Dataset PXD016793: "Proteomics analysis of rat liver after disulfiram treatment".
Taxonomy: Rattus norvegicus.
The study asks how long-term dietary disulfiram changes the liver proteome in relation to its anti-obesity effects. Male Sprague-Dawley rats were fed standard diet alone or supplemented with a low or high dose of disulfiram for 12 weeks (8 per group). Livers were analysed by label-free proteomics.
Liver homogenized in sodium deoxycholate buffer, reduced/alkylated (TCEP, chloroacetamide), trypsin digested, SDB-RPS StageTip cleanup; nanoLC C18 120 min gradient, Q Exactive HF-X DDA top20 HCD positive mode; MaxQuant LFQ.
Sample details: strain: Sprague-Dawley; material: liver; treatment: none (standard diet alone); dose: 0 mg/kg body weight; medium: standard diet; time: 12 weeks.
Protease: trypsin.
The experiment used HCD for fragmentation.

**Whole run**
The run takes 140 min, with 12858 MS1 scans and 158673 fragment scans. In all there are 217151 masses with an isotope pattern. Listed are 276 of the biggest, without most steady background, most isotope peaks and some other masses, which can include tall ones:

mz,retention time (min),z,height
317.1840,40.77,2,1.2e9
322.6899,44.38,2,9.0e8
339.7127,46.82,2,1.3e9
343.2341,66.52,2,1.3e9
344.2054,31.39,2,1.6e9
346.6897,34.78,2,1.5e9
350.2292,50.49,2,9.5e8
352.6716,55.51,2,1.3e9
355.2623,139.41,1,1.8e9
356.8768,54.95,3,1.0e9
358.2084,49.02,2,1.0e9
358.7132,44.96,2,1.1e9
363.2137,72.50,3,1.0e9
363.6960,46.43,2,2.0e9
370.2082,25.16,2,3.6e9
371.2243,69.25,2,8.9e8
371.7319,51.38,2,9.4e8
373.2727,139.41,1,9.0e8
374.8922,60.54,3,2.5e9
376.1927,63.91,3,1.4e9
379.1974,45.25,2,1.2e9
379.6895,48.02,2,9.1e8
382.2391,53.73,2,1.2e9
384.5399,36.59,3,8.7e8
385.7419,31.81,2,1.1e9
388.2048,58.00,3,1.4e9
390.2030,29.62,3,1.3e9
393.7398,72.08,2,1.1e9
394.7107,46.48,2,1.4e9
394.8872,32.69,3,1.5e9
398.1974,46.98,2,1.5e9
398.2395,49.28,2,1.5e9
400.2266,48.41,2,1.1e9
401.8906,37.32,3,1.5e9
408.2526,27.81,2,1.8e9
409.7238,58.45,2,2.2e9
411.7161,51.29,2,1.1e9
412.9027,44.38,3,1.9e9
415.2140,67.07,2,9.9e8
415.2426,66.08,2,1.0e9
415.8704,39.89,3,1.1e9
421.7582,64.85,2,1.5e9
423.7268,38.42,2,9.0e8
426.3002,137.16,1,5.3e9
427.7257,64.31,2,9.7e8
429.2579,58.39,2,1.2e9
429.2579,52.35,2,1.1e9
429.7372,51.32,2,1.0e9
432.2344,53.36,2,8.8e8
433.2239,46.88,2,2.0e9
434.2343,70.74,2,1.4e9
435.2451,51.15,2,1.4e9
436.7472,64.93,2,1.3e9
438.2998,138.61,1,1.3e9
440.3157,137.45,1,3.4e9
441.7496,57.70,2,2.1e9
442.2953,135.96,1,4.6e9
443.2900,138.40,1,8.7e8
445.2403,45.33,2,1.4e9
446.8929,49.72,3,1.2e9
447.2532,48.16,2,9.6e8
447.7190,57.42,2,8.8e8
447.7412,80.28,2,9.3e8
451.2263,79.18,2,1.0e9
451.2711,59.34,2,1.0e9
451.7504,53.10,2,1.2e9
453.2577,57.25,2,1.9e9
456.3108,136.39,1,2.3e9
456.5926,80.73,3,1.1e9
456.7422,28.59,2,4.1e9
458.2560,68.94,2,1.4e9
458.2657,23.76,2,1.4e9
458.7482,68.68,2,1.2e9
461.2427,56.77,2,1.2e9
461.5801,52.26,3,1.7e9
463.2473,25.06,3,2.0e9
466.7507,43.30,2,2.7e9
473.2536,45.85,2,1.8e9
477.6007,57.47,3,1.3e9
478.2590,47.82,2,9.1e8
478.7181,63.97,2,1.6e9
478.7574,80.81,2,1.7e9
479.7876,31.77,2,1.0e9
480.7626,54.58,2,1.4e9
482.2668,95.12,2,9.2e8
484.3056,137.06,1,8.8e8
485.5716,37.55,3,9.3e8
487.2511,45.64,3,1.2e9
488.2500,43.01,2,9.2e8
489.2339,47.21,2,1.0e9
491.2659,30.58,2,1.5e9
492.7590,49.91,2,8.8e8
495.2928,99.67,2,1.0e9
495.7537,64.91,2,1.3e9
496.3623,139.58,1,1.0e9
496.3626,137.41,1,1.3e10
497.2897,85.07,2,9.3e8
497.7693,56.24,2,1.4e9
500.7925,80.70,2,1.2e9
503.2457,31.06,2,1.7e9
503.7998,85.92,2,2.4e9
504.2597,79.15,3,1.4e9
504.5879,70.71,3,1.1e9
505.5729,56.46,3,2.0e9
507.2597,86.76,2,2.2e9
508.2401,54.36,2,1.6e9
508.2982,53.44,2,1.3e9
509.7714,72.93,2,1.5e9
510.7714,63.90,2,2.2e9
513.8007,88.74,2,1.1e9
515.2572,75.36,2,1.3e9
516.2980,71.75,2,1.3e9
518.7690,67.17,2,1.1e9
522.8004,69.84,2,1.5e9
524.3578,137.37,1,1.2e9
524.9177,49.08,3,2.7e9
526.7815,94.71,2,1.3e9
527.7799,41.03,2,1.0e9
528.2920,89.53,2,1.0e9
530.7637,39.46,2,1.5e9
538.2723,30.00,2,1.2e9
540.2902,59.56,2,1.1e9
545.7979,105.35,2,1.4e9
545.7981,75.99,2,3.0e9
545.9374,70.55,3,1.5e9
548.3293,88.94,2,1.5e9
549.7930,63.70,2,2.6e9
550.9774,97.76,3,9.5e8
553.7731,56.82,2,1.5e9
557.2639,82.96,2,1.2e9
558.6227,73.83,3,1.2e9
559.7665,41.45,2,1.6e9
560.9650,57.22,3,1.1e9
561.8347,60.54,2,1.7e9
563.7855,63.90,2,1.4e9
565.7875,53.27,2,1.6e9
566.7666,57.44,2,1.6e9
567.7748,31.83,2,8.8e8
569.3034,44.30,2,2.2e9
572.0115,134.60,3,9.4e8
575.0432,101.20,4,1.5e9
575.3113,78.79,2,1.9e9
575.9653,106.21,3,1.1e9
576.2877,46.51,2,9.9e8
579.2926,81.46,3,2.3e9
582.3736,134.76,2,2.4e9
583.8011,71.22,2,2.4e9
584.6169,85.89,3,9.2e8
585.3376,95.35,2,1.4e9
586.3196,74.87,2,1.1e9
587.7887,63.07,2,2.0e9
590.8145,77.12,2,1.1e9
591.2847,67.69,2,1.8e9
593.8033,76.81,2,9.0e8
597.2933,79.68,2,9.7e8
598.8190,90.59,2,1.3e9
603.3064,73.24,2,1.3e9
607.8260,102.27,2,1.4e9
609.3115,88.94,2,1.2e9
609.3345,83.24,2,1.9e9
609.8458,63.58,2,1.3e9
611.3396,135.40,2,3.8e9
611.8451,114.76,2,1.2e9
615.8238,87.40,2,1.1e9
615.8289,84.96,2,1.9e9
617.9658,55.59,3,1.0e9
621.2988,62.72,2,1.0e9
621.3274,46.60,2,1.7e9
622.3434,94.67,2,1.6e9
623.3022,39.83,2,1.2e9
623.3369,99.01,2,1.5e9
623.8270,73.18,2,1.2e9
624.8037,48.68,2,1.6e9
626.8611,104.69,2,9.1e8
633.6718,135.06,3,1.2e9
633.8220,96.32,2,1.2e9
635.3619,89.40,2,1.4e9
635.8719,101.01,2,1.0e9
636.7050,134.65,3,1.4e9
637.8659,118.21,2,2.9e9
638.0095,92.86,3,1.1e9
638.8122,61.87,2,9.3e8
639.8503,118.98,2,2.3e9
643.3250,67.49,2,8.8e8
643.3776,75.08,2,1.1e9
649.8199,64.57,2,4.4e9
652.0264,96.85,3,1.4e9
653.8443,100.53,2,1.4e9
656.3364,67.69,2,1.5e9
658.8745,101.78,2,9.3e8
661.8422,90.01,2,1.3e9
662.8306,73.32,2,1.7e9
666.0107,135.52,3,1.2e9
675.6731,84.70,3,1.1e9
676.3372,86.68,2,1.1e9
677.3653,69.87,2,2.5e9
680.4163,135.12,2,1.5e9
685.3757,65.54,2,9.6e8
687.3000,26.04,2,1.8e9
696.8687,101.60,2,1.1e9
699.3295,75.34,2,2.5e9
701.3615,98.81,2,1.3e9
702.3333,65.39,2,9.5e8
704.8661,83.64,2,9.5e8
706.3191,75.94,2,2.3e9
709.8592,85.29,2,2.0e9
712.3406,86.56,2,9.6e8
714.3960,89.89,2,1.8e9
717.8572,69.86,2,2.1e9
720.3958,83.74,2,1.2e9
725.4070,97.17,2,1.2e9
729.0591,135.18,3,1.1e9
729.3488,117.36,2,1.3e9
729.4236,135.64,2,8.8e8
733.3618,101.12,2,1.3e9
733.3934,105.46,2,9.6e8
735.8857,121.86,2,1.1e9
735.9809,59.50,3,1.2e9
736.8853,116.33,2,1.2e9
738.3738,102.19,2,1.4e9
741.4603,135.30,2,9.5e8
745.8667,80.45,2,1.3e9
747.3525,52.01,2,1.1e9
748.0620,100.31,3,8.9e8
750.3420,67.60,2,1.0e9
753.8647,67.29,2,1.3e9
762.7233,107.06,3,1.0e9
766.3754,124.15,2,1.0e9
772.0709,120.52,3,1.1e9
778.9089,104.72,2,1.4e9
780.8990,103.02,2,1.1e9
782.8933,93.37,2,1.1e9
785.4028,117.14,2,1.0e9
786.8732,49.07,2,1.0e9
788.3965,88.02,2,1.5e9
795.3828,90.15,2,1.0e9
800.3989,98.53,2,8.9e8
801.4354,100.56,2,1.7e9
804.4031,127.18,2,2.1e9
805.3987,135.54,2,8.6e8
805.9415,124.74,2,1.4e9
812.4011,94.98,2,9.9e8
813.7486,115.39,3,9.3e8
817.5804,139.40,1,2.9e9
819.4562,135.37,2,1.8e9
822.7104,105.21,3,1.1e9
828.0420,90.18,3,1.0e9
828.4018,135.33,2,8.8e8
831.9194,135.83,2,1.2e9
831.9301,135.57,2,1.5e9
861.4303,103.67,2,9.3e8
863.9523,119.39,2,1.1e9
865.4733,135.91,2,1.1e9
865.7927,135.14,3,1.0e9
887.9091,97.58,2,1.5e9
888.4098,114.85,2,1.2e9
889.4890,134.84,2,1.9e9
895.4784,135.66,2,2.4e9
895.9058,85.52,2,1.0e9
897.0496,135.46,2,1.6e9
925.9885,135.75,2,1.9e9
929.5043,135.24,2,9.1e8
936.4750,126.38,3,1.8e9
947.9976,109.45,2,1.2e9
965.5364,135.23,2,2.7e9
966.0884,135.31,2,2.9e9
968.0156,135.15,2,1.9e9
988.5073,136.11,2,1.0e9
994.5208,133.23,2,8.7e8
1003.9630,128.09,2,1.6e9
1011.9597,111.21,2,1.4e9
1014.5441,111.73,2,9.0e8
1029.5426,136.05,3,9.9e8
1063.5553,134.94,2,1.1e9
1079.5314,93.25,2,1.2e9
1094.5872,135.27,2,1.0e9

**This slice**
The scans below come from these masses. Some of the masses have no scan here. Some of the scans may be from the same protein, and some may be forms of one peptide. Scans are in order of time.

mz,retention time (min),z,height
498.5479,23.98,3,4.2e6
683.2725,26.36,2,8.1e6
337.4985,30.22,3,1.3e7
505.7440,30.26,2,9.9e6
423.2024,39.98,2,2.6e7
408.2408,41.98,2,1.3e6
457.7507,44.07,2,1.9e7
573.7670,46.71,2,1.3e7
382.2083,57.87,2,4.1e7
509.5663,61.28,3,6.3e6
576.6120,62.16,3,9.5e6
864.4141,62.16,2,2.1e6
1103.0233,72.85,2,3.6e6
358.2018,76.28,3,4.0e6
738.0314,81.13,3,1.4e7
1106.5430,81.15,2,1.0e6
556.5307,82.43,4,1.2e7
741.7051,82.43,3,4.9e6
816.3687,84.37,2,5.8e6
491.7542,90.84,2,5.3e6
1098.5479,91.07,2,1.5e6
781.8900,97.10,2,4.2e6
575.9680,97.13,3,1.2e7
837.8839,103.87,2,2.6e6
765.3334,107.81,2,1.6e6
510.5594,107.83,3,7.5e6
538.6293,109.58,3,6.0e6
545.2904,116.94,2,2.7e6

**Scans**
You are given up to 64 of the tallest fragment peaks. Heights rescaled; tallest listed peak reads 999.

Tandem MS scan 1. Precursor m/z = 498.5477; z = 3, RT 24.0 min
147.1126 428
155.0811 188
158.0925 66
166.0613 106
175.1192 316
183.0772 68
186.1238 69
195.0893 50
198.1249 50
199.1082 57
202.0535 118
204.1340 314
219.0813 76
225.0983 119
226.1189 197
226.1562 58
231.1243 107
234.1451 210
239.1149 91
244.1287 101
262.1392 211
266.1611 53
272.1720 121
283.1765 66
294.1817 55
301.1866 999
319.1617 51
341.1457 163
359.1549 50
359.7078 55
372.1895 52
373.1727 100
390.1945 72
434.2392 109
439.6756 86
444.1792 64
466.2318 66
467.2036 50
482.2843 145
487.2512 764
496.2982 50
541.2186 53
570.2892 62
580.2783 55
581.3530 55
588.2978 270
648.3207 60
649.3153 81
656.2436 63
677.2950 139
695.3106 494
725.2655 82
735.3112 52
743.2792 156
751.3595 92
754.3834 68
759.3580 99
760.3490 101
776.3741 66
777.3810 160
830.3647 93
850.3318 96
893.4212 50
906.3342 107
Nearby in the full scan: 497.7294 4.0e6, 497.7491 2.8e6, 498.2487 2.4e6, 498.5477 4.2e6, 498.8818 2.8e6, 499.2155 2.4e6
Peptide matches:
  KHC[Carbamidomethyl]DDSYTPQDK - 99%
Protein: Oxygen-dependent coproporphyrinogen-III oxidase, mitochondrial (Cpox, Q3B7D0)
Interpreted peaks: 147.1126: y1; 244.1287: y4++; 262.1392: y2; 266.1611: b2; 341.1457: int PQD; 372.1895: y3-H2O; 373.1727: y3-NH3; 390.1945: y3; 487.2512: y4; 541.2186: b4; 570.2892: y5-H2O; 588.2978: y5; 656.2436: b5; 725.2655: b6-H2O; 743.2792: b6; 751.3595: y6; 906.3342: b7

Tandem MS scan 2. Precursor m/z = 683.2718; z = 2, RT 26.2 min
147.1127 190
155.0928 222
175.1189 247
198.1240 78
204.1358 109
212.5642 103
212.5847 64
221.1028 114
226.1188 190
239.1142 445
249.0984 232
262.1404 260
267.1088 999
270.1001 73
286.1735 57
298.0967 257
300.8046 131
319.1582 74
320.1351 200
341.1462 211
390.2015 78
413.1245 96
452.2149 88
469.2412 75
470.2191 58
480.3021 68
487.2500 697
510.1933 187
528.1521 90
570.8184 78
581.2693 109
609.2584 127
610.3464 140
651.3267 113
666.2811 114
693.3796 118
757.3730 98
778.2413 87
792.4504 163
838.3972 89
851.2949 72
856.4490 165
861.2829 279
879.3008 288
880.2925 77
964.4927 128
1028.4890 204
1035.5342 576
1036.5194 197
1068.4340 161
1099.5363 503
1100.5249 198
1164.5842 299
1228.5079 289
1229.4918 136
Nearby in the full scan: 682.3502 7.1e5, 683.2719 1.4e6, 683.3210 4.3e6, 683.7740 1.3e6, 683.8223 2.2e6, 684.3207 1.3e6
Relative to scan 1, the neutral mass is about 128.09 Da lighter. The peaks in common include that scan's y1, y2, y3 and y4. Moved by the same mass: scan 1's b4 to 413.1245 (b3 here), b5 to 528.1521 (b4 here), b7 to 778.2413 (b6 here).
Peptide matches:
  HC[Carbamidomethyl]DDSYTPQDK - 99%
Protein: Oxygen-dependent coproporphyrinogen-III oxidase, mitochondrial (Cpox, Q3B7D0)
Interpreted peaks: 147.1127: y1; 262.1404: y2; 270.1001: a2; 298.0967: b2; 341.1462: int PQD; 390.2015: y3; 413.1245: b3; 469.2412: y4-H2O; 470.2191: y4-NH3; 487.2500: y4; 528.1521: b4; 778.2413: b6; 838.3972: y7; 851.2949: a7; 861.2829: b7-H2O; 879.3008: b7; 1068.4340: y9
Probably co-isolated: HEAGDVM[Oxidation]GGHAIR [z=2] - 175.1189: y1; 267.1088: b2; 510.1933: b5; 610.3464: y6; 856.4490: y8; 1028.4890: y10; 1099.5363: y11

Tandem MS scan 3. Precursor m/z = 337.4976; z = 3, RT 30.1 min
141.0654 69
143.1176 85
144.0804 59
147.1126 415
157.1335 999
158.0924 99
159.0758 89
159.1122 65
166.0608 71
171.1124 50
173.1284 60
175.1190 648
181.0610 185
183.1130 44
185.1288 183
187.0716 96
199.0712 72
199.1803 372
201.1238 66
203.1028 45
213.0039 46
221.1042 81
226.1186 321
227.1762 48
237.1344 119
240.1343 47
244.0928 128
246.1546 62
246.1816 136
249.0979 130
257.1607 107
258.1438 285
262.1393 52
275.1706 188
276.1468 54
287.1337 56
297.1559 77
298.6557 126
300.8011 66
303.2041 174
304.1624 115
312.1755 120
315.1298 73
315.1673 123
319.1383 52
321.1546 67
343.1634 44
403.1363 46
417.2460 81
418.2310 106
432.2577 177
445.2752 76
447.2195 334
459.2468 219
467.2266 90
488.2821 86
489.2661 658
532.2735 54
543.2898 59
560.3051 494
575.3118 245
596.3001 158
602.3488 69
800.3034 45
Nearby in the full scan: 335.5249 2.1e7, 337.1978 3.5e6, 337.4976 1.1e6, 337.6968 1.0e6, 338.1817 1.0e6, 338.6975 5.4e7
Peptide matches:
  EDAVHFHR - 90%
Protein: Oxygen-dependent coproporphyrinogen-III oxidase, mitochondrial (Cpox, Q3B7D0)
Interpreted peaks: 158.0924: y1-NH3; 175.1190: y1; 298.6557: y4++; 312.1755: y2; 459.2468: y3; 596.3001: y4

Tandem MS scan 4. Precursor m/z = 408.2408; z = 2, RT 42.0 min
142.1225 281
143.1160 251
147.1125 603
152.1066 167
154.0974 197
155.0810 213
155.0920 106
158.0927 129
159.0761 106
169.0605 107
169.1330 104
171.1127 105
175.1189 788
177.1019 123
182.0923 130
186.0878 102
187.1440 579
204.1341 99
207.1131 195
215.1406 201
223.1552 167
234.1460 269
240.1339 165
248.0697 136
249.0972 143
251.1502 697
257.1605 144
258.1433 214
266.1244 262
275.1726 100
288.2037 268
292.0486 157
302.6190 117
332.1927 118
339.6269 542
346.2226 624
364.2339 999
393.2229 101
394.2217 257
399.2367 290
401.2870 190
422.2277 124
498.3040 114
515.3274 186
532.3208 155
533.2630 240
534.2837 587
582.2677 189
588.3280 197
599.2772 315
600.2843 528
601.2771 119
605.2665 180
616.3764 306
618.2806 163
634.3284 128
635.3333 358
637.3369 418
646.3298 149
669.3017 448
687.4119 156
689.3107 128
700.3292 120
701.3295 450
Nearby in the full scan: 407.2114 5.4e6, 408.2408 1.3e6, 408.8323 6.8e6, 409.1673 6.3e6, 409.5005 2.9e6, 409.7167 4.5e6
Peptide matches:
  QATNLIR - 99%
Protein: Lysophospholipid acyltransferase 5 (Lpcat3, Q5FVN0)
Interpreted peaks: 158.0927: y1-NH3; 175.1189: y1; 182.0923: b2-H2O; 288.2037: y2; 399.2367: parent-H2O++; 401.2870: y3; 498.3040: y4-NH3; 515.3274: y4; 616.3764: y5; 687.4119: y6

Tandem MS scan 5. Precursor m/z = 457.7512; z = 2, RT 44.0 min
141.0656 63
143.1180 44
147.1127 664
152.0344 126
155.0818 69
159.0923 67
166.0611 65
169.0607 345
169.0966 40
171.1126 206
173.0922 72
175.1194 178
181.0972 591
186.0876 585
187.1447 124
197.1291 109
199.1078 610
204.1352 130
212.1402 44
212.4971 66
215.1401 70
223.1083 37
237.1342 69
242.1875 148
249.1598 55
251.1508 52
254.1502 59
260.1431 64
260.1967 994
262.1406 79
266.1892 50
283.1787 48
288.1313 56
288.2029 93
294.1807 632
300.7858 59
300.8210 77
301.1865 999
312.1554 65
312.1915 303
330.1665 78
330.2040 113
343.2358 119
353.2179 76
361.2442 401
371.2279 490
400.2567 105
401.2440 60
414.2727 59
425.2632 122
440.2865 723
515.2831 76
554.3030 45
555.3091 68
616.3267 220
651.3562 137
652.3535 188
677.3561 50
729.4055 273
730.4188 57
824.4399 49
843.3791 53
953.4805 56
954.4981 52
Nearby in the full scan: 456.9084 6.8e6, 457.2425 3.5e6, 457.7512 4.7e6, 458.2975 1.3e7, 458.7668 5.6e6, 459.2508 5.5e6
Peptide matches:
  GQLTDVPGK - 99%
Protein: Lysophospholipid acyltransferase 5 (Lpcat3, Q5FVN0)
Interpreted peaks: 147.1127: y1; 169.0607: b2-NH3; 186.0876: b2; 204.1352: y2; 254.1502: int VPG; 283.1787: y3-H2O; 301.1865: y3; 312.1554: int DVP; 330.1665: int LTD; 400.2567: y4; 515.2831: y5; 616.3267: y6; 729.4055: y7

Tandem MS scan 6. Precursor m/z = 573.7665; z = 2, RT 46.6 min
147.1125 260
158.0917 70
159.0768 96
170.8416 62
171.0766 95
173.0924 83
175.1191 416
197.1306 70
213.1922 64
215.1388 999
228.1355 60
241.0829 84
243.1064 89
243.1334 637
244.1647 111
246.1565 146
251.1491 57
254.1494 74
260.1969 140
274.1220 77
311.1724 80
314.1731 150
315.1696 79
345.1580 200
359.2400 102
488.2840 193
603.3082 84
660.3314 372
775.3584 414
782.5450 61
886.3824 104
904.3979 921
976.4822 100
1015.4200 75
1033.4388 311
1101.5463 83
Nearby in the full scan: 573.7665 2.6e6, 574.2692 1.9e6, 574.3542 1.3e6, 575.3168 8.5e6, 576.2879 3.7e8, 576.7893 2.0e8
Peptide matches:
  LEEDGDELAR - 99%
Protein: Oxygen-dependent coproporphyrinogen-III oxidase, mitochondrial (Cpox, Q3B7D0)
Interpreted peaks: 158.0917: y1-NH3; 175.1191: y1; 215.1388: a2; 243.1334: b2; 246.1565: y2; 314.1731: int ELA; 359.2400: y3; 488.2840: y4; 603.3082: y5; 660.3314: y6; 775.3584: y7; 886.3824: y8-H2O; 904.3979: y8; 1015.4200: y9-H2O; 1033.4388: y9

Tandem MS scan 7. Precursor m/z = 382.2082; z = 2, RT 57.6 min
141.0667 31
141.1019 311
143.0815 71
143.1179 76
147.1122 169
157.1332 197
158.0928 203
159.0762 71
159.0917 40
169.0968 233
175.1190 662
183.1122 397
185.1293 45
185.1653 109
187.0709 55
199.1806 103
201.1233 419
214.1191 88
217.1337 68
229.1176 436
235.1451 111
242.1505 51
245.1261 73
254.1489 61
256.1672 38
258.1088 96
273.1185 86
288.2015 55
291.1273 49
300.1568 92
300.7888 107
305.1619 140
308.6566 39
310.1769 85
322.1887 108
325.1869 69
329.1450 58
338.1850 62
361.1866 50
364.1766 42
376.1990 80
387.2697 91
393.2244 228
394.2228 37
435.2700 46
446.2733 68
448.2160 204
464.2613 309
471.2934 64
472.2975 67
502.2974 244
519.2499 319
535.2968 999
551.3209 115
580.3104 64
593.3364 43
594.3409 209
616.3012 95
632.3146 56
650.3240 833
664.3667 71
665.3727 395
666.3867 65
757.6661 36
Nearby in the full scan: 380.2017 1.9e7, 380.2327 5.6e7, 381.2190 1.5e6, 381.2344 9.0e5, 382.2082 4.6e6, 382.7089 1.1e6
Peptide matches:
  LDAAAFR - 99%
Protein: Nucleoside diphosphate-linked moiety X motif 6 (Nudt6, P70563)
Interpreted peaks: 143.0815: int AA; 158.0928: y1-NH3; 159.0762: int DA-CO; 175.1190: y1; 187.0709: int DA; 201.1233: a2; 214.1191: int AAA; 229.1176: b2; 258.1088: int DAA; 300.1568: b3; 305.1619: y2-NH3; 322.1887: y2; 329.1450: int DAAA; 361.1866: int AAAF; 376.1990: y3-NH3; 393.2244: y3; 464.2613: y4; 535.2968: y5; 632.3146: y6-H2O; 650.3240: y6

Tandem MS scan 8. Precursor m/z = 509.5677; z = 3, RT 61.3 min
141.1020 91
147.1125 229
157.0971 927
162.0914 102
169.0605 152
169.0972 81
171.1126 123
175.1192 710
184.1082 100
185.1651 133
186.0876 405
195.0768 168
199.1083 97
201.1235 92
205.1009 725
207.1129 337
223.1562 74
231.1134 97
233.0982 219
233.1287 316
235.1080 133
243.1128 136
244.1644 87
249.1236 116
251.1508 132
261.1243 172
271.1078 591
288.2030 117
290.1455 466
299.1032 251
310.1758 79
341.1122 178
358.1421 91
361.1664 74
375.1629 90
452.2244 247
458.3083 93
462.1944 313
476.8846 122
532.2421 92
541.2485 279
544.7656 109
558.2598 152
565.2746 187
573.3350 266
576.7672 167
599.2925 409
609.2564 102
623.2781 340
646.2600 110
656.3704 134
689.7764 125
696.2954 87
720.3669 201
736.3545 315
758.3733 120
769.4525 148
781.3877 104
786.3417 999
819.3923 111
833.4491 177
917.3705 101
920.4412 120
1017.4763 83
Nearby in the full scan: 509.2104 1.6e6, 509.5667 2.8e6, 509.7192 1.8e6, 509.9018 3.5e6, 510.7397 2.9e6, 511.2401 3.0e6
Peptide matches:
  NPYAPTM[Oxidation]HFNYR - 99%
Protein: Oxygen-dependent coproporphyrinogen-III oxidase, mitochondrial (Cpox, Q3B7D0)
Interpreted peaks: 175.1192: y1; 184.1082: a2; 195.0768: b2-NH3; 358.1421: b3-NH3; 375.1629: b3; 452.2244: y3; 532.2421: y8-H2O++; 541.2485: y8++; 544.7656: y9-CH4SO++; 576.7672: y9++; 599.2925: y4; 736.3545: y5; 819.3923: y6-CH4SO; 920.4412: y7-CH4SO

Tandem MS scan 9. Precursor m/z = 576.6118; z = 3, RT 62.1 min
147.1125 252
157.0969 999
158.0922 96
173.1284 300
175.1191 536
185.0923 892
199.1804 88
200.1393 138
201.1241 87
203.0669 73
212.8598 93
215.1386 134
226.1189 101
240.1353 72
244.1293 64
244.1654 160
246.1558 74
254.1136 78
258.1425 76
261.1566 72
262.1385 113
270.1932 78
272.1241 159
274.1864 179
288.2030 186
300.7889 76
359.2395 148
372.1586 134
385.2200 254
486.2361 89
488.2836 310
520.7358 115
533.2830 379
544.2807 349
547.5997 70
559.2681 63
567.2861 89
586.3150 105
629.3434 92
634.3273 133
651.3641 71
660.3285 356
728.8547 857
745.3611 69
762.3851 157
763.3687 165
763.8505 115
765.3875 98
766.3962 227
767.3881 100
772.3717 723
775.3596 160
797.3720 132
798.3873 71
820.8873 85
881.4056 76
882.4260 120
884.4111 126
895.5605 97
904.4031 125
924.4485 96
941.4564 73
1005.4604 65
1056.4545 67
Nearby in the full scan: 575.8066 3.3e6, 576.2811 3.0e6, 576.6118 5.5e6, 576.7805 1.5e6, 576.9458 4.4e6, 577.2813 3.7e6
Relative to scan 6, the neutral mass is about 581.30 Da heavier. Recurring here: scan 6's y1, y2, y3, y4, y6, y7 and y8.
Peptide matches:
  SPSPGRLEEDGDELAR - 99%
Protein: Oxygen-dependent coproporphyrinogen-III oxidase, mitochondrial (Cpox, Q3B7D0)
Interpreted peaks: 157.0969: a2; 158.0922: y1-NH3; 175.1191: y1; 185.0923: b2; 244.1293: a3; 246.1558: y2; 254.1136: b3-H2O; 270.1932: int RL; 272.1241: b3; 359.2395: y3; 486.2361: y13+++; 488.2836: y4; 547.5997: y15+++; 660.3285: y6; 728.8547: y13++; 763.3687: y14-H2O++; 763.8505: y14-NH3++; 772.3717: y14++; 775.3596: y7; 904.4031: y8

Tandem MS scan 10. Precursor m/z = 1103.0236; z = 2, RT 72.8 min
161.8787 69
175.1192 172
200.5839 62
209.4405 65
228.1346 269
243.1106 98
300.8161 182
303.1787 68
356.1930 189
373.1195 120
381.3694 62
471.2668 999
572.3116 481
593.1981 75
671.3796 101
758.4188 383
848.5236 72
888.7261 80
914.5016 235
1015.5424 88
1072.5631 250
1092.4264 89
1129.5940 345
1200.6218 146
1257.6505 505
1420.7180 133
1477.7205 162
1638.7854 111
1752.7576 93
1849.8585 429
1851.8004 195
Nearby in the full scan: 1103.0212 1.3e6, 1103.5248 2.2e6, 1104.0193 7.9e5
Peptide matches:
  LNQPDC[Carbamidomethyl]GYGAGGTGVSVTPAQR - 99%
Protein: NLR family member X1 (Nlrx1, Q5FVQ8)
Interpreted peaks: 175.1192: y1; 228.1346: b2; 243.1106: int NQ; 303.1787: y2; 356.1930: b3; 373.1195: int PDC[Carbamidomethyl]; 471.2668: y4; 572.3116: y5; 593.1981: int PDC[Carbamidomethyl]GY; 671.3796: y6; 758.4188: y7; 914.5016: y9; 1015.5424: y10; 1072.5631: y11; 1129.5940: y12; 1200.6218: y13; 1257.6505: y14; 1420.7180: y15; 1477.7205: y16; 1849.8585: y19

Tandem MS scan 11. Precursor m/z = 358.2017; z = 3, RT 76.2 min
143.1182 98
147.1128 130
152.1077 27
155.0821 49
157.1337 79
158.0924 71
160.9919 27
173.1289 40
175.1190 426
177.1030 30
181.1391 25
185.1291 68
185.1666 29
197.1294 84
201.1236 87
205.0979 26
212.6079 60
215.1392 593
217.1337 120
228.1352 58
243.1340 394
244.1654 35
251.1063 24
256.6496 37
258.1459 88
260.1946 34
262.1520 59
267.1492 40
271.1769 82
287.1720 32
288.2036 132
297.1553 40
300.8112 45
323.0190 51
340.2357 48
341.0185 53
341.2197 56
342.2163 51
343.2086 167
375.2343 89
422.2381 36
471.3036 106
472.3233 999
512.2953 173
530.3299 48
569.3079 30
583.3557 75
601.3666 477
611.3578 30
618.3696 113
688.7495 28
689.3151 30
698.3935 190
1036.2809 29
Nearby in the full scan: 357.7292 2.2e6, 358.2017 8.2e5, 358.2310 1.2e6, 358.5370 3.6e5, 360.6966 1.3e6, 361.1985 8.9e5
Peptide matches:
  FGGISVHLSR - 99%
Protein: Nucleoside diphosphate-linked moiety X motif 6 (Nudt6, P70563)
Interpreted peaks: 158.0924: y1-NH3; 175.1190: y1; 177.1030: a2; 205.0979: b2; 256.6496: y4++; 262.1520: y2; 375.2343: y3; 512.2953: y4; 611.3578: y5; 698.3935: y6

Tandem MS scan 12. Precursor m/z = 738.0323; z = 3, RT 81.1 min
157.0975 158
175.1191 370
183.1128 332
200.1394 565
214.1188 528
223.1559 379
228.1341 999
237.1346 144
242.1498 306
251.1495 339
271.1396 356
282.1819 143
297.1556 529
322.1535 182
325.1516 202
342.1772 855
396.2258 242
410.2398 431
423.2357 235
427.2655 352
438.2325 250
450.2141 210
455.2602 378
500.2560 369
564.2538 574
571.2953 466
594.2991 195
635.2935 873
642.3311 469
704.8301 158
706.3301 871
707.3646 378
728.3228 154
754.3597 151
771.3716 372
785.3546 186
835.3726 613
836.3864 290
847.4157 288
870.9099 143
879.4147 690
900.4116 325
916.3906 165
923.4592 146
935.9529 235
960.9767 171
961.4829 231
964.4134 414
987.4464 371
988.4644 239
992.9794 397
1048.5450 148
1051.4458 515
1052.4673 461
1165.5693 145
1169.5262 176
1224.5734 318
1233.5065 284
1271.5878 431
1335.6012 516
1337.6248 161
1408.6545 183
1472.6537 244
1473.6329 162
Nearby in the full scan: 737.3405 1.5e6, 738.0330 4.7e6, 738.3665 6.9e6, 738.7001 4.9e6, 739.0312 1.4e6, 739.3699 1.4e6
Peptide matches:
  AGVNISVVHGNLSEEAANQM[Oxidation]R - 99%
Protein: Oxygen-dependent coproporphyrinogen-III oxidase, mitochondrial (Cpox, Q3B7D0)
Interpreted peaks: 157.0975: int GV; 175.1191: y1; 200.1394: a3; 214.1188: int VN; 228.1341: b3; 237.1346: int VH; 271.1396: int GVN; 322.1535: y2; 325.1516: b4-NH3; 342.1772: b4; 423.2357: int SVVH; 427.2655: a5; 438.2325: b5-NH3; 450.2141: y3; 455.2602: b5; 500.2560: y4-CH4SO; 564.2538: y4; 571.2953: y5-CH4SO; 635.2935: y5; 642.3311: y6-CH4SO; 706.3301: y6; 728.3228: y13-NH3++; 771.3716: y7-CH4SO; 835.3726: y7; 847.4157: y16-CH4SO++; 870.9099: y16-NH3++; 879.4147: y16++; 900.4116: y8-CH4SO; 935.9529: y17++; 960.9767: y18-CH4SO++; 961.4829: y18-CH4SO++ isotope; 964.4134: y8; 987.4464: y9-CH4SO; 992.9794: y18++; 1048.5450: b11; 1051.4458: y9; 1335.6012: y12; 1408.6545: y13-CH4SO; 1472.6537: y13

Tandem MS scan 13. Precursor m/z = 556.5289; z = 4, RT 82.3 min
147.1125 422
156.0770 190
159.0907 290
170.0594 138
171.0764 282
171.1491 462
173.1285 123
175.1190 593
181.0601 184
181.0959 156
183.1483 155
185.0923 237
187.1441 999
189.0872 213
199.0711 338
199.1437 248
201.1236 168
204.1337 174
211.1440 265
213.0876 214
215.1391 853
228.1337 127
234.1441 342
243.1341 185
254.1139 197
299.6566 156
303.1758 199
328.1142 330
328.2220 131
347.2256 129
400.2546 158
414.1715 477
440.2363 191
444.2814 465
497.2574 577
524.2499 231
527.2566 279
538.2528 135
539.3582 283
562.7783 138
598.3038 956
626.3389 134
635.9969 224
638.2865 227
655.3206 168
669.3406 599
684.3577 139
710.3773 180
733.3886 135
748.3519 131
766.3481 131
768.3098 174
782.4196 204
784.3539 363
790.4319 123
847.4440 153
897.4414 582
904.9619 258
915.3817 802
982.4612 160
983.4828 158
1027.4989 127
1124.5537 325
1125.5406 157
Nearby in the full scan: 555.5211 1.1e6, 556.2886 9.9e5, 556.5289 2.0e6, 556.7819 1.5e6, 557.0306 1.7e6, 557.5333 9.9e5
Peptide matches:
  ESTPDDLLRPSTELATGHQR - 99%
Protein: NLR family member X1 (Nlrx1, Q5FVQ8)
Interpreted peaks: 175.1190: y1; 189.0872: a2; 199.0711: b2-H2O; 299.6566: y5++; 303.1758: y2; 328.1142: int PDD; 440.2363: y3; 497.2574: y4; 562.7783: b10++; 598.3038: y5; 635.9969: y17+++; 669.3406: y6; 710.3773: int PDDLLR; 733.3886: y13++; 782.4196: y7; 847.4440: y15++; 904.9619: y16++; 1027.4989: b9; 1124.5537: b10

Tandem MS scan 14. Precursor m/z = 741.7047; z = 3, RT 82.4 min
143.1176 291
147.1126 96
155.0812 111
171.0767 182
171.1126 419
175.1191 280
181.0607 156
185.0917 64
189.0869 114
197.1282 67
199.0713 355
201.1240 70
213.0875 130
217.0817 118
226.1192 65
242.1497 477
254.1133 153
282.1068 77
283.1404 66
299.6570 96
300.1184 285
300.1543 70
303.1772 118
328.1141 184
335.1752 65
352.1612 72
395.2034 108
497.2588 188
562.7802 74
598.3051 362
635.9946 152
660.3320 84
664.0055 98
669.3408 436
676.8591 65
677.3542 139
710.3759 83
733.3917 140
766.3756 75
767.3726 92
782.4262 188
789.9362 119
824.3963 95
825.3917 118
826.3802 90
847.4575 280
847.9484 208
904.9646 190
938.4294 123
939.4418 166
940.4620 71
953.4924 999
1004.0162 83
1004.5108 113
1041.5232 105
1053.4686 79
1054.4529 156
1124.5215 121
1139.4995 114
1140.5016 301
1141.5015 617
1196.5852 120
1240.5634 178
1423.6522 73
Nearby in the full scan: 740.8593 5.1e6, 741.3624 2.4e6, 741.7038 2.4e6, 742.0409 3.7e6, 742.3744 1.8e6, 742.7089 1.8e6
Same neutral mass as scan 13, in a different charge state and at about the same time. Recurring here: scan 13's y5, y5++, y6, y7, y13++, y15++, y16++ and y17+++.
Peptide matches:
  ESTPDDLLRPSTELATGHQR - 99%
Protein: NLR family member X1 (Nlrx1, Q5FVQ8)
Interpreted peaks: 175.1191: y1; 185.0917: int PS; 189.0869: a2; 199.0713: b2-H2O; 213.0875: int PD; 217.0817: b2; 299.6570: y5++; 300.1184: b3-H2O; 303.1772: y2; 328.1141: int PDD; 335.1752: y6++; 497.2588: y4; 562.7802: b10++; 598.3051: y5; 635.9946: y17+++; 669.3408: y6; 676.8591: y12++; 733.3917: y13++; 782.4262: y7; 789.9362: y14++; 847.4575: y15++; 904.9646: y16++; 953.4924: y17++; 1004.0162: y18++; 1004.5108: y18++ isotope; 1423.6522: b13-H2O

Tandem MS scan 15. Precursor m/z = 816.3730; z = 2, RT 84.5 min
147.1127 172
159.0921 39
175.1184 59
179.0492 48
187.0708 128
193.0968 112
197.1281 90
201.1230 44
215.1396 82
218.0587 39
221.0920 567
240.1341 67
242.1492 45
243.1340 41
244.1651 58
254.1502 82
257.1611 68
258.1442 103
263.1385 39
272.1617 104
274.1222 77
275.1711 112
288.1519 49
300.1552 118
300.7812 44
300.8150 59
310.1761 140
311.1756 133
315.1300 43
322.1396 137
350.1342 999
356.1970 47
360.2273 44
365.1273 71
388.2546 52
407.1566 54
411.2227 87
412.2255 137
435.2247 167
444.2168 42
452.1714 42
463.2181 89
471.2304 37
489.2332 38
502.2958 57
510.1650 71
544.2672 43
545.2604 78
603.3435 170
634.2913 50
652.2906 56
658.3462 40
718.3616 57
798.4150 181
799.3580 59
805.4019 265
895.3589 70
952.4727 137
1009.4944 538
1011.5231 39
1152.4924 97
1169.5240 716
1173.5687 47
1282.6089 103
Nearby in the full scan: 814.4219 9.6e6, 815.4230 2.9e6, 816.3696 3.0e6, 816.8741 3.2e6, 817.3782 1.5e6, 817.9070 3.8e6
Peptide matches:
  YGEIC[Carbamidomethyl]GFSDTNLQK - 99%
Protein: NLR family member X1 (Nlrx1, Q5FVQ8)
Interpreted peaks: 147.1127: y1; 187.0708: int GE; 193.0968: a2; 215.1396: int EI-CO; 218.0587: int C[Carbamidomethyl]G; 221.0920: b2; 242.1492: int LQ; 243.1340: int EI; 257.1611: y2-H2O; 258.1442: y2-NH3; 274.1222: int IC[Carbamidomethyl]; 275.1711: y2; 300.1552: int GEI; 322.1396: a3; 350.1342: b3; 365.1273: int C[Carbamidomethyl]GF; 388.2546: y3; 407.1566: int GFSD; 435.2247: a4; 463.2181: b4; 502.2958: y4; 603.3435: y5; 805.4019: y7; 952.4727: y8; 1009.4944: y9; 1152.4924: y10-NH3; 1169.5240: y10; 1282.6089: y11

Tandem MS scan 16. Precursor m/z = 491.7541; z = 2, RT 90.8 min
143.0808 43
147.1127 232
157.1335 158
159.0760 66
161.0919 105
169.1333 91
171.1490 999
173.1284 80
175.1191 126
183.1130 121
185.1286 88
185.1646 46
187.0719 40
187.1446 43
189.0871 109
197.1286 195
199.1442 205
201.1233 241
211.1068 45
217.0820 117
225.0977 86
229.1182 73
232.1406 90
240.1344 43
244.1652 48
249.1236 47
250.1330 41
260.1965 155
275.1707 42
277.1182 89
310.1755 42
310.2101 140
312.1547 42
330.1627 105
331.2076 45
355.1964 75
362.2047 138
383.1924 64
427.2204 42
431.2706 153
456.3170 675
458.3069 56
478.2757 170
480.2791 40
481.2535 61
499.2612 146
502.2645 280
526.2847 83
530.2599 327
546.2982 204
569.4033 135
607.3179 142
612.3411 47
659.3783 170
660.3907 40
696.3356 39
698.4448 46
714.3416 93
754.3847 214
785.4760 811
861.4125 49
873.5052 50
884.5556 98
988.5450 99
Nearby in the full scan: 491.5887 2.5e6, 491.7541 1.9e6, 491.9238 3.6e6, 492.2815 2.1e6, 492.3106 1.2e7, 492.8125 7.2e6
Peptide matches:
  EVFEFVGR - 90%
Protein: NLR family member X1 (Nlrx1, Q5FVQ8)
Interpreted peaks: 175.1191: y1; 201.1233: a2; 211.1068: b2-H2O; 229.1182: b2; 232.1406: y2; 331.2076: y3; 478.2757: y4; 607.3179: y5; 754.3847: y6

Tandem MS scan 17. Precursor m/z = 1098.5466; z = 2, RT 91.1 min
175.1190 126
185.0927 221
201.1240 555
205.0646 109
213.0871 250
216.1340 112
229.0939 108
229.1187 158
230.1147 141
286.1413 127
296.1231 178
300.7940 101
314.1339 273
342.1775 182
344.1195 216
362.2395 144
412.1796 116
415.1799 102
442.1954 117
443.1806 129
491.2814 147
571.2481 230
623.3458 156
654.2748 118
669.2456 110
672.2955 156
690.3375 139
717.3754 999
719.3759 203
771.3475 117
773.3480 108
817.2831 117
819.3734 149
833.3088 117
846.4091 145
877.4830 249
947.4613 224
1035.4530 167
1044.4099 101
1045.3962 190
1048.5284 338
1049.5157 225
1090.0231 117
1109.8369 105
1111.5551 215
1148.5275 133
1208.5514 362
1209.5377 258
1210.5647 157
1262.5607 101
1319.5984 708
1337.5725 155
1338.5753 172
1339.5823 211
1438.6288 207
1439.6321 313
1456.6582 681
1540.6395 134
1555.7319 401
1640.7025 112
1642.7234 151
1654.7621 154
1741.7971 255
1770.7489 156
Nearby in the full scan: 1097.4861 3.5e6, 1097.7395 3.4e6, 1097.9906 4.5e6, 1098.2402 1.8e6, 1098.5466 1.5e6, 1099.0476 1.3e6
Compared with scan 12, this peptide measures about 16.00 Da lighter. Recurring here: that scan's b4 and y1. Moved by the same mass: that scan's y6 to 690.3375, y7 to 819.3734, y9 to 1035.4530, y12 to 1319.5984, y13 to 1456.6582.
Peptide matches:
  AGVNISVVHGNLSEEAANQMR - 99%
Protein: Oxygen-dependent coproporphyrinogen-III oxidase, mitochondrial (Cpox, Q3B7D0)
Interpreted peaks: 175.1190: y1; 342.1775: b4; 623.3458: b7-H2O; 690.3375: y6; 819.3734: y7; 877.4830: b9; 1035.4530: y9; 1090.0231: parent-NH3++; 1148.5275: y10; 1262.5607: y11; 1319.5984: y12; 1438.6288: y13-H2O; 1439.6321: y13-NH3; 1456.6582: y13; 1555.7319: y14; 1741.7971: y16
Probably co-isolated: DLGGNDNM[Oxidation]GATPDTQETVLEGKDEIETTTEC[Carbamidomethyl]TTEPEESKK [z=4] - 229.1187: b2; 286.1413: b3; 362.2395: y3; 491.2814: y4; 717.3754: y6; 833.3088: b8; 947.4613: y8; 1208.5514: y10

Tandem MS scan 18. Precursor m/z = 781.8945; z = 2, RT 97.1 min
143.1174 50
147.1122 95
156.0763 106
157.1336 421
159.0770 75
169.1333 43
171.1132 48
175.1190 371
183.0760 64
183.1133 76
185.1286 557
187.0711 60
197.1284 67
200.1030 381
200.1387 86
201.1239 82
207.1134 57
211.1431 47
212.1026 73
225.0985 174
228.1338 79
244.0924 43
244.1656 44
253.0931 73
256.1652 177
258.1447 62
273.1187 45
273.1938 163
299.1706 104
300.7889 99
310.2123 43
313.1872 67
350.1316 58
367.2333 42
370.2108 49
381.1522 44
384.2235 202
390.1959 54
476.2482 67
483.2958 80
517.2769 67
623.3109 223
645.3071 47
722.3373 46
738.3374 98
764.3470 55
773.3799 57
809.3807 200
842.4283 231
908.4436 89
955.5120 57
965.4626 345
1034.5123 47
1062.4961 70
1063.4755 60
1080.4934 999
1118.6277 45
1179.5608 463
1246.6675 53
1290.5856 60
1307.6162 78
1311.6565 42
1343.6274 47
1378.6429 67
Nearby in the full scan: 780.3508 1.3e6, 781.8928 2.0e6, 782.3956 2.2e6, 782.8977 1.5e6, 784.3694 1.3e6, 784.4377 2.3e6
Peptide matches:
  ALAQVDGVADFSVDR - 99%
Protein: Oxygen-dependent coproporphyrinogen-III oxidase, mitochondrial (Cpox, Q3B7D0)
Interpreted peaks: 143.1174: int VA-CO; 157.1336: a2; 159.0770: int AD-CO; 171.1132: int VA; 175.1190: y1; 185.1286: b2; 187.0711: int AD; 200.1030: int AQ; 200.1387: int QV-CO; 228.1338: int QV; 256.1652: b3; 273.1187: y2-NH3; 299.1706: int AQV; 313.1872: int LAQ; 350.1316: int DFS; 384.2235: b4; 476.2482: y4; 483.2958: b5; 623.3109: y5; 645.3071: y12-H2O++; 738.3374: y6; 773.3799: parent-NH3++; 809.3807: y7; 908.4436: y8; 965.4626: y9; 1062.4961: y10-H2O; 1063.4755: y10-NH3; 1080.4934: y10; 1179.5608: y11; 1290.5856: y12-NH3; 1307.6162: y12; 1378.6429: y13

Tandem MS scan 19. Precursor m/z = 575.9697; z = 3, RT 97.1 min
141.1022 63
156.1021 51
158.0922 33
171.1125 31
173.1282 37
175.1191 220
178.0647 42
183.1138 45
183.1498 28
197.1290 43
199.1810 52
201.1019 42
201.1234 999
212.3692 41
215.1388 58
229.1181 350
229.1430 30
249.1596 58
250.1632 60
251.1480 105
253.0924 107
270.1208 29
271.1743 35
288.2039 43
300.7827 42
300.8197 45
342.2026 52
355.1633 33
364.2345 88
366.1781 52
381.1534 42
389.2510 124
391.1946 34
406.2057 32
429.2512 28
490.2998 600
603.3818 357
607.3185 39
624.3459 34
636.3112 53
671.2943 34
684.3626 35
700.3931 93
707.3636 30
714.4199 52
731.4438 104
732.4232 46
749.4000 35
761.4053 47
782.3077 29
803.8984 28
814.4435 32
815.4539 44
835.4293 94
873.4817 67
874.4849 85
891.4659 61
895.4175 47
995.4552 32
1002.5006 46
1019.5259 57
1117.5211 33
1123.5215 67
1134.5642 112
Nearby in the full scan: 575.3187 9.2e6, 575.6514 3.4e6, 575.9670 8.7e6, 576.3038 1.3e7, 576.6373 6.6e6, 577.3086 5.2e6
Peptide matches:
  DLLLHDQC[Carbamidomethyl]QITTLR - 99%
Protein: NLR family member X1 (Nlrx1, Q5FVQ8)
Interpreted peaks: 158.0922: y1-NH3; 175.1191: y1; 197.1290: int IT-H2O; 201.1234: a2; 215.1388: int IT; 229.1181: b2; 251.1480: int LH; 253.0924: int HD; 271.1743: y2-NH3; 288.2039: y2; 342.2026: b3; 364.2345: int LLH; 366.1781: int LHD; 381.1534: int HDQ; 389.2510: y3; 490.2998: y4; 603.3818: y5; 636.3112: y10++; 707.3636: b6; 714.4199: y6-NH3; 731.4438: y6; 749.4000: y12++; 835.4293: b7; 891.4659: y7; 995.4552: b8; 1002.5006: y8-NH3; 1019.5259: y8; 1117.5211: y9-NH3; 1123.5215: b9; 1134.5642: y9

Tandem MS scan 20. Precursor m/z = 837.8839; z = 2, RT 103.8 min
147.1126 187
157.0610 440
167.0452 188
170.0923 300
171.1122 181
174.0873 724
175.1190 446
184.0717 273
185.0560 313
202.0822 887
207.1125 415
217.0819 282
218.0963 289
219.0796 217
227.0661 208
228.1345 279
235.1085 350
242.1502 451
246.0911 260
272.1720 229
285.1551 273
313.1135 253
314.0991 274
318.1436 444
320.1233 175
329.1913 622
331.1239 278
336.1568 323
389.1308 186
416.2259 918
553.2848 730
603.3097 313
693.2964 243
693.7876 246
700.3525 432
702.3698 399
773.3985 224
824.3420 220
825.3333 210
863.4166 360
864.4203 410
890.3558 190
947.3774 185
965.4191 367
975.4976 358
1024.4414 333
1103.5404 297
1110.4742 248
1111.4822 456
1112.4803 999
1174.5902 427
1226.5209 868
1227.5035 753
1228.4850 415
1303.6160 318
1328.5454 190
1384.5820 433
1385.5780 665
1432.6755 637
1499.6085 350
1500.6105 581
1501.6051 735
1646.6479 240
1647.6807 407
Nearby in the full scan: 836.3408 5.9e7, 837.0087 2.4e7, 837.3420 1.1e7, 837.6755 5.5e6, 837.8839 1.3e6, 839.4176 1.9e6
Peptide matches:
  SFTINFC[Carbamidomethyl]QQEC[Carbamidomethyl]LK - 99%
Protein: Nucleoside diphosphate-linked moiety X motif 6 (Nudt6, P70563)
Interpreted peaks: 147.1126: y1; 207.1125: a2; 235.1085: b2; 318.1436: b3-H2O; 336.1568: b3; 965.4191: y7; 1112.4803: y8; 1226.5209: y9

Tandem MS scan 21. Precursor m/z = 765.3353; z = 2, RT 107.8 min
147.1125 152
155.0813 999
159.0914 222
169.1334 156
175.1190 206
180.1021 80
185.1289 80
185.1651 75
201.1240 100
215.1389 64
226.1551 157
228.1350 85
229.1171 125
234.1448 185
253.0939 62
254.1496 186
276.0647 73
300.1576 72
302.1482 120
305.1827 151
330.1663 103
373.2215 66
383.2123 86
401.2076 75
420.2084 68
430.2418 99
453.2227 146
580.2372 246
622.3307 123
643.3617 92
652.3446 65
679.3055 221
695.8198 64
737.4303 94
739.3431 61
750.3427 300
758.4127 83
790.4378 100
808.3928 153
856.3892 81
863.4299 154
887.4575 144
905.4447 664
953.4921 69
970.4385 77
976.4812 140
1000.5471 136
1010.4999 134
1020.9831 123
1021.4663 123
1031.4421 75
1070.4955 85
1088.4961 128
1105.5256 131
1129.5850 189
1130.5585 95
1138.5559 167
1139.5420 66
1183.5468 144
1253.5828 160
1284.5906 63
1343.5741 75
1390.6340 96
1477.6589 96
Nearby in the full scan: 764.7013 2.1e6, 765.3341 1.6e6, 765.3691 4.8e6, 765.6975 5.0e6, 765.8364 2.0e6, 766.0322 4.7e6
Peptide matches:
  WC[Carbamidomethyl]DDYFFIAHR - 90%
Protein: Oxygen-dependent coproporphyrinogen-III oxidase, mitochondrial (Cpox, Q3B7D0)
Interpreted peaks: 159.0914: Imm-W; 175.1190: y1; 383.2123: y3; 643.3617: y5; 790.4378: y6; 953.4921: y7; 1183.5468: y9; 1343.5741: y10
Probably co-isolated: GPVTDLAYSHDGAFLAVC[Carbamidomethyl]DASK [z=3] - 147.1125: y1; 155.0813: b2; 234.1448: y2; 254.1496: b3; 420.2084: y4; 580.2372: y5; 679.3055: y6; 750.3427: y7; 1138.5559: y11; 1253.5828: y12; 1390.6340: y13; 1477.6589: y14

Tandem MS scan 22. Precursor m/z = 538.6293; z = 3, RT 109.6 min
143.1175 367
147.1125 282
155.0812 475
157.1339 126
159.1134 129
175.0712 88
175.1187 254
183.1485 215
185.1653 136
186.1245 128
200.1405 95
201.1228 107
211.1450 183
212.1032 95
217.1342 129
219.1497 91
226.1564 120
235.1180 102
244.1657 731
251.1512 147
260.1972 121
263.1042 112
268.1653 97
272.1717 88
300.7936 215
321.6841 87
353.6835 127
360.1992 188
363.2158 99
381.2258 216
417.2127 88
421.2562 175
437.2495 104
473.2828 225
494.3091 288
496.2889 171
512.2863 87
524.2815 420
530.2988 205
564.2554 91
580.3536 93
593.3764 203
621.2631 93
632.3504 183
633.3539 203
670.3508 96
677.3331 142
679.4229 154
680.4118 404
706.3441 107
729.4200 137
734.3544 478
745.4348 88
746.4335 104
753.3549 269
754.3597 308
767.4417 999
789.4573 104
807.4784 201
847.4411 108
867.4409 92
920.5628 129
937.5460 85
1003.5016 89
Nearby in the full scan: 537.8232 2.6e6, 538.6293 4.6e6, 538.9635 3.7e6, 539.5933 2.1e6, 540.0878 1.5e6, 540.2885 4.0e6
Peptide matches:
  LPFTAM[Oxidation]GISSVIHPK - 99%
Protein: Oxygen-dependent coproporphyrinogen-III oxidase, mitochondrial (Cpox, Q3B7D0)
Interpreted peaks: 147.1125: y1; 183.1485: a2; 211.1450: b2; 226.1564: y2-H2O; 244.1657: y2; 363.2158: y3-H2O; 381.2258: y3; 417.2127: int PFTA; 437.2495: int SVIH; 494.3091: y4; 512.2863: b5-H2O; 530.2988: b5; 593.3764: y5; 677.3331: b6; 680.4118: y6; 734.3544: b7; 767.4417: y7; 847.4411: b8; 937.5460: y9; 1003.5016: b10-H2O
Probably co-isolated: HGLIPNLLGEGTYAR [z=3] - 175.1187: y1; 421.2562: b4; 632.3504: b6; 745.4348: b7; 753.3549: y7

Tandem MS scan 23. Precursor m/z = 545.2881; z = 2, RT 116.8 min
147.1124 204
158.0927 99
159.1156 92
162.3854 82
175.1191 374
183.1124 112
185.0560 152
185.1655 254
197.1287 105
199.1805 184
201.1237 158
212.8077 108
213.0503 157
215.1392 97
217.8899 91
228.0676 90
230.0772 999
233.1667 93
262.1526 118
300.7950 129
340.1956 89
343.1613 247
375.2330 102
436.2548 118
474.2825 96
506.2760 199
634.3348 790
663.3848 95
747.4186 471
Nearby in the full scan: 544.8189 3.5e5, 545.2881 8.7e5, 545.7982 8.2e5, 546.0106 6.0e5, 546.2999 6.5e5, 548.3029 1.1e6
Peptide matches:
  DNLIQMLSR - 99%
Protein: NLR family member X1 (Nlrx1, Q5FVQ8)
Interpreted peaks: 158.0927: y1-NH3; 175.1191: y1; 183.1124: int LS-H2O; 201.1237: int LS; 213.0503: b2-NH3; 230.0772: b2; 262.1526: y2; 343.1613: b3; 375.2330: y3; 506.2760: y4; 634.3348: y5; 747.4186: y6

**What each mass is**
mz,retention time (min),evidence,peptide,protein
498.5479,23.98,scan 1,KHC[Carbamidomethyl]DDSYTPQDK,Cpox
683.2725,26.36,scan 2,HC[Carbamidomethyl]DDSYTPQDK,Cpox
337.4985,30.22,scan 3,EDAVHFHR,Cpox
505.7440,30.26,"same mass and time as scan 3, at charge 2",EDAVHFHR,Cpox
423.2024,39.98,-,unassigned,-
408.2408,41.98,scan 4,QATNLIR,Lpcat3
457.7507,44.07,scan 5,GQLTDVPGK,Lpcat3
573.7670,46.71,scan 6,LEEDGDELAR,Cpox
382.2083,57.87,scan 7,LDAAAFR,Nudt6
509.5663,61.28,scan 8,NPYAPTM[Oxidation]HFNYR,Cpox
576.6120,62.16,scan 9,SPSPGRLEEDGDELAR,Cpox
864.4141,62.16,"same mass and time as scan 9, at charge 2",SPSPGRLEEDGDELAR,Cpox
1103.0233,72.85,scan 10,LNQPDC[Carbamidomethyl]GYGAGGTGVSVTPAQR,Nlrx1
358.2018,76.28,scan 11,FGGISVHLSR,Nudt6
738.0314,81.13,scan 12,AGVNISVVHGNLSEEAANQM[Oxidation]R,Cpox
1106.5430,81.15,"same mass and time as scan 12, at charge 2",AGVNISVVHGNLSEEAANQM[Oxidation]R,Cpox
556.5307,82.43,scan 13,ESTPDDLLRPSTELATGHQR,Nlrx1
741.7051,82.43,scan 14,ESTPDDLLRPSTELATGHQR,Nlrx1
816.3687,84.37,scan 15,YGEIC[Carbamidomethyl]GFSDTNLQK,Nlrx1
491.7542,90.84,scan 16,EVFEFVGR,Nlrx1
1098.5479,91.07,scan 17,AGVNISVVHGNLSEEAANQMR,Cpox
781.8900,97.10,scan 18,ALAQVDGVADFSVDR,Cpox
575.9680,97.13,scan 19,DLLLHDQC[Carbamidomethyl]QITTLR,Nlrx1
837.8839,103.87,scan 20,SFTINFC[Carbamidomethyl]QQEC[Carbamidomethyl]LK,Nudt6
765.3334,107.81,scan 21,WC[Carbamidomethyl]DDYFFIAHR,Cpox
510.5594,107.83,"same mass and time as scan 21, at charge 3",WC[Carbamidomethyl]DDYFFIAHR,Cpox
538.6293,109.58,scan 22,LPFTAM[Oxidation]GISSVIHPK,Cpox
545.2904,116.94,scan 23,DNLIQMLSR,Nlrx1

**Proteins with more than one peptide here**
- Scans 1, 2, 3, 6, 8, 9, 12, 17, 18, 21 and 22: 10 peptides of Oxygen-dependent coproporphyrinogen-III oxidase, mitochondrial (Cpox, Q3B7D0). These scans cover residues 99-114, 155-169, 192-212, 225-251, 280-287, 307-317 and 360-371 of its 443 residues.
- Scans 4 and 5: 2 peptides of Lysophospholipid acyltransferase 5 (Lpcat3, Q5FVN0). These scans cover residues 214-222 and 396-402 of its 487 residues.
- Scans 7, 11 and 20: 3 peptides of Nucleoside diphosphate-linked moiety X motif 6 (Nudt6, P70563). These scans cover residues 50-59, 66-72 and 230-242 of its 313 residues.
- Scans 10, 13, 14, 15, 16, 19 and 23: 6 peptides of NLR family member X1 (Nlrx1, Q5FVQ8). These scans cover residues 115-134, 304-317, 324-354, 519-526 and 770-783 of its 973 residues.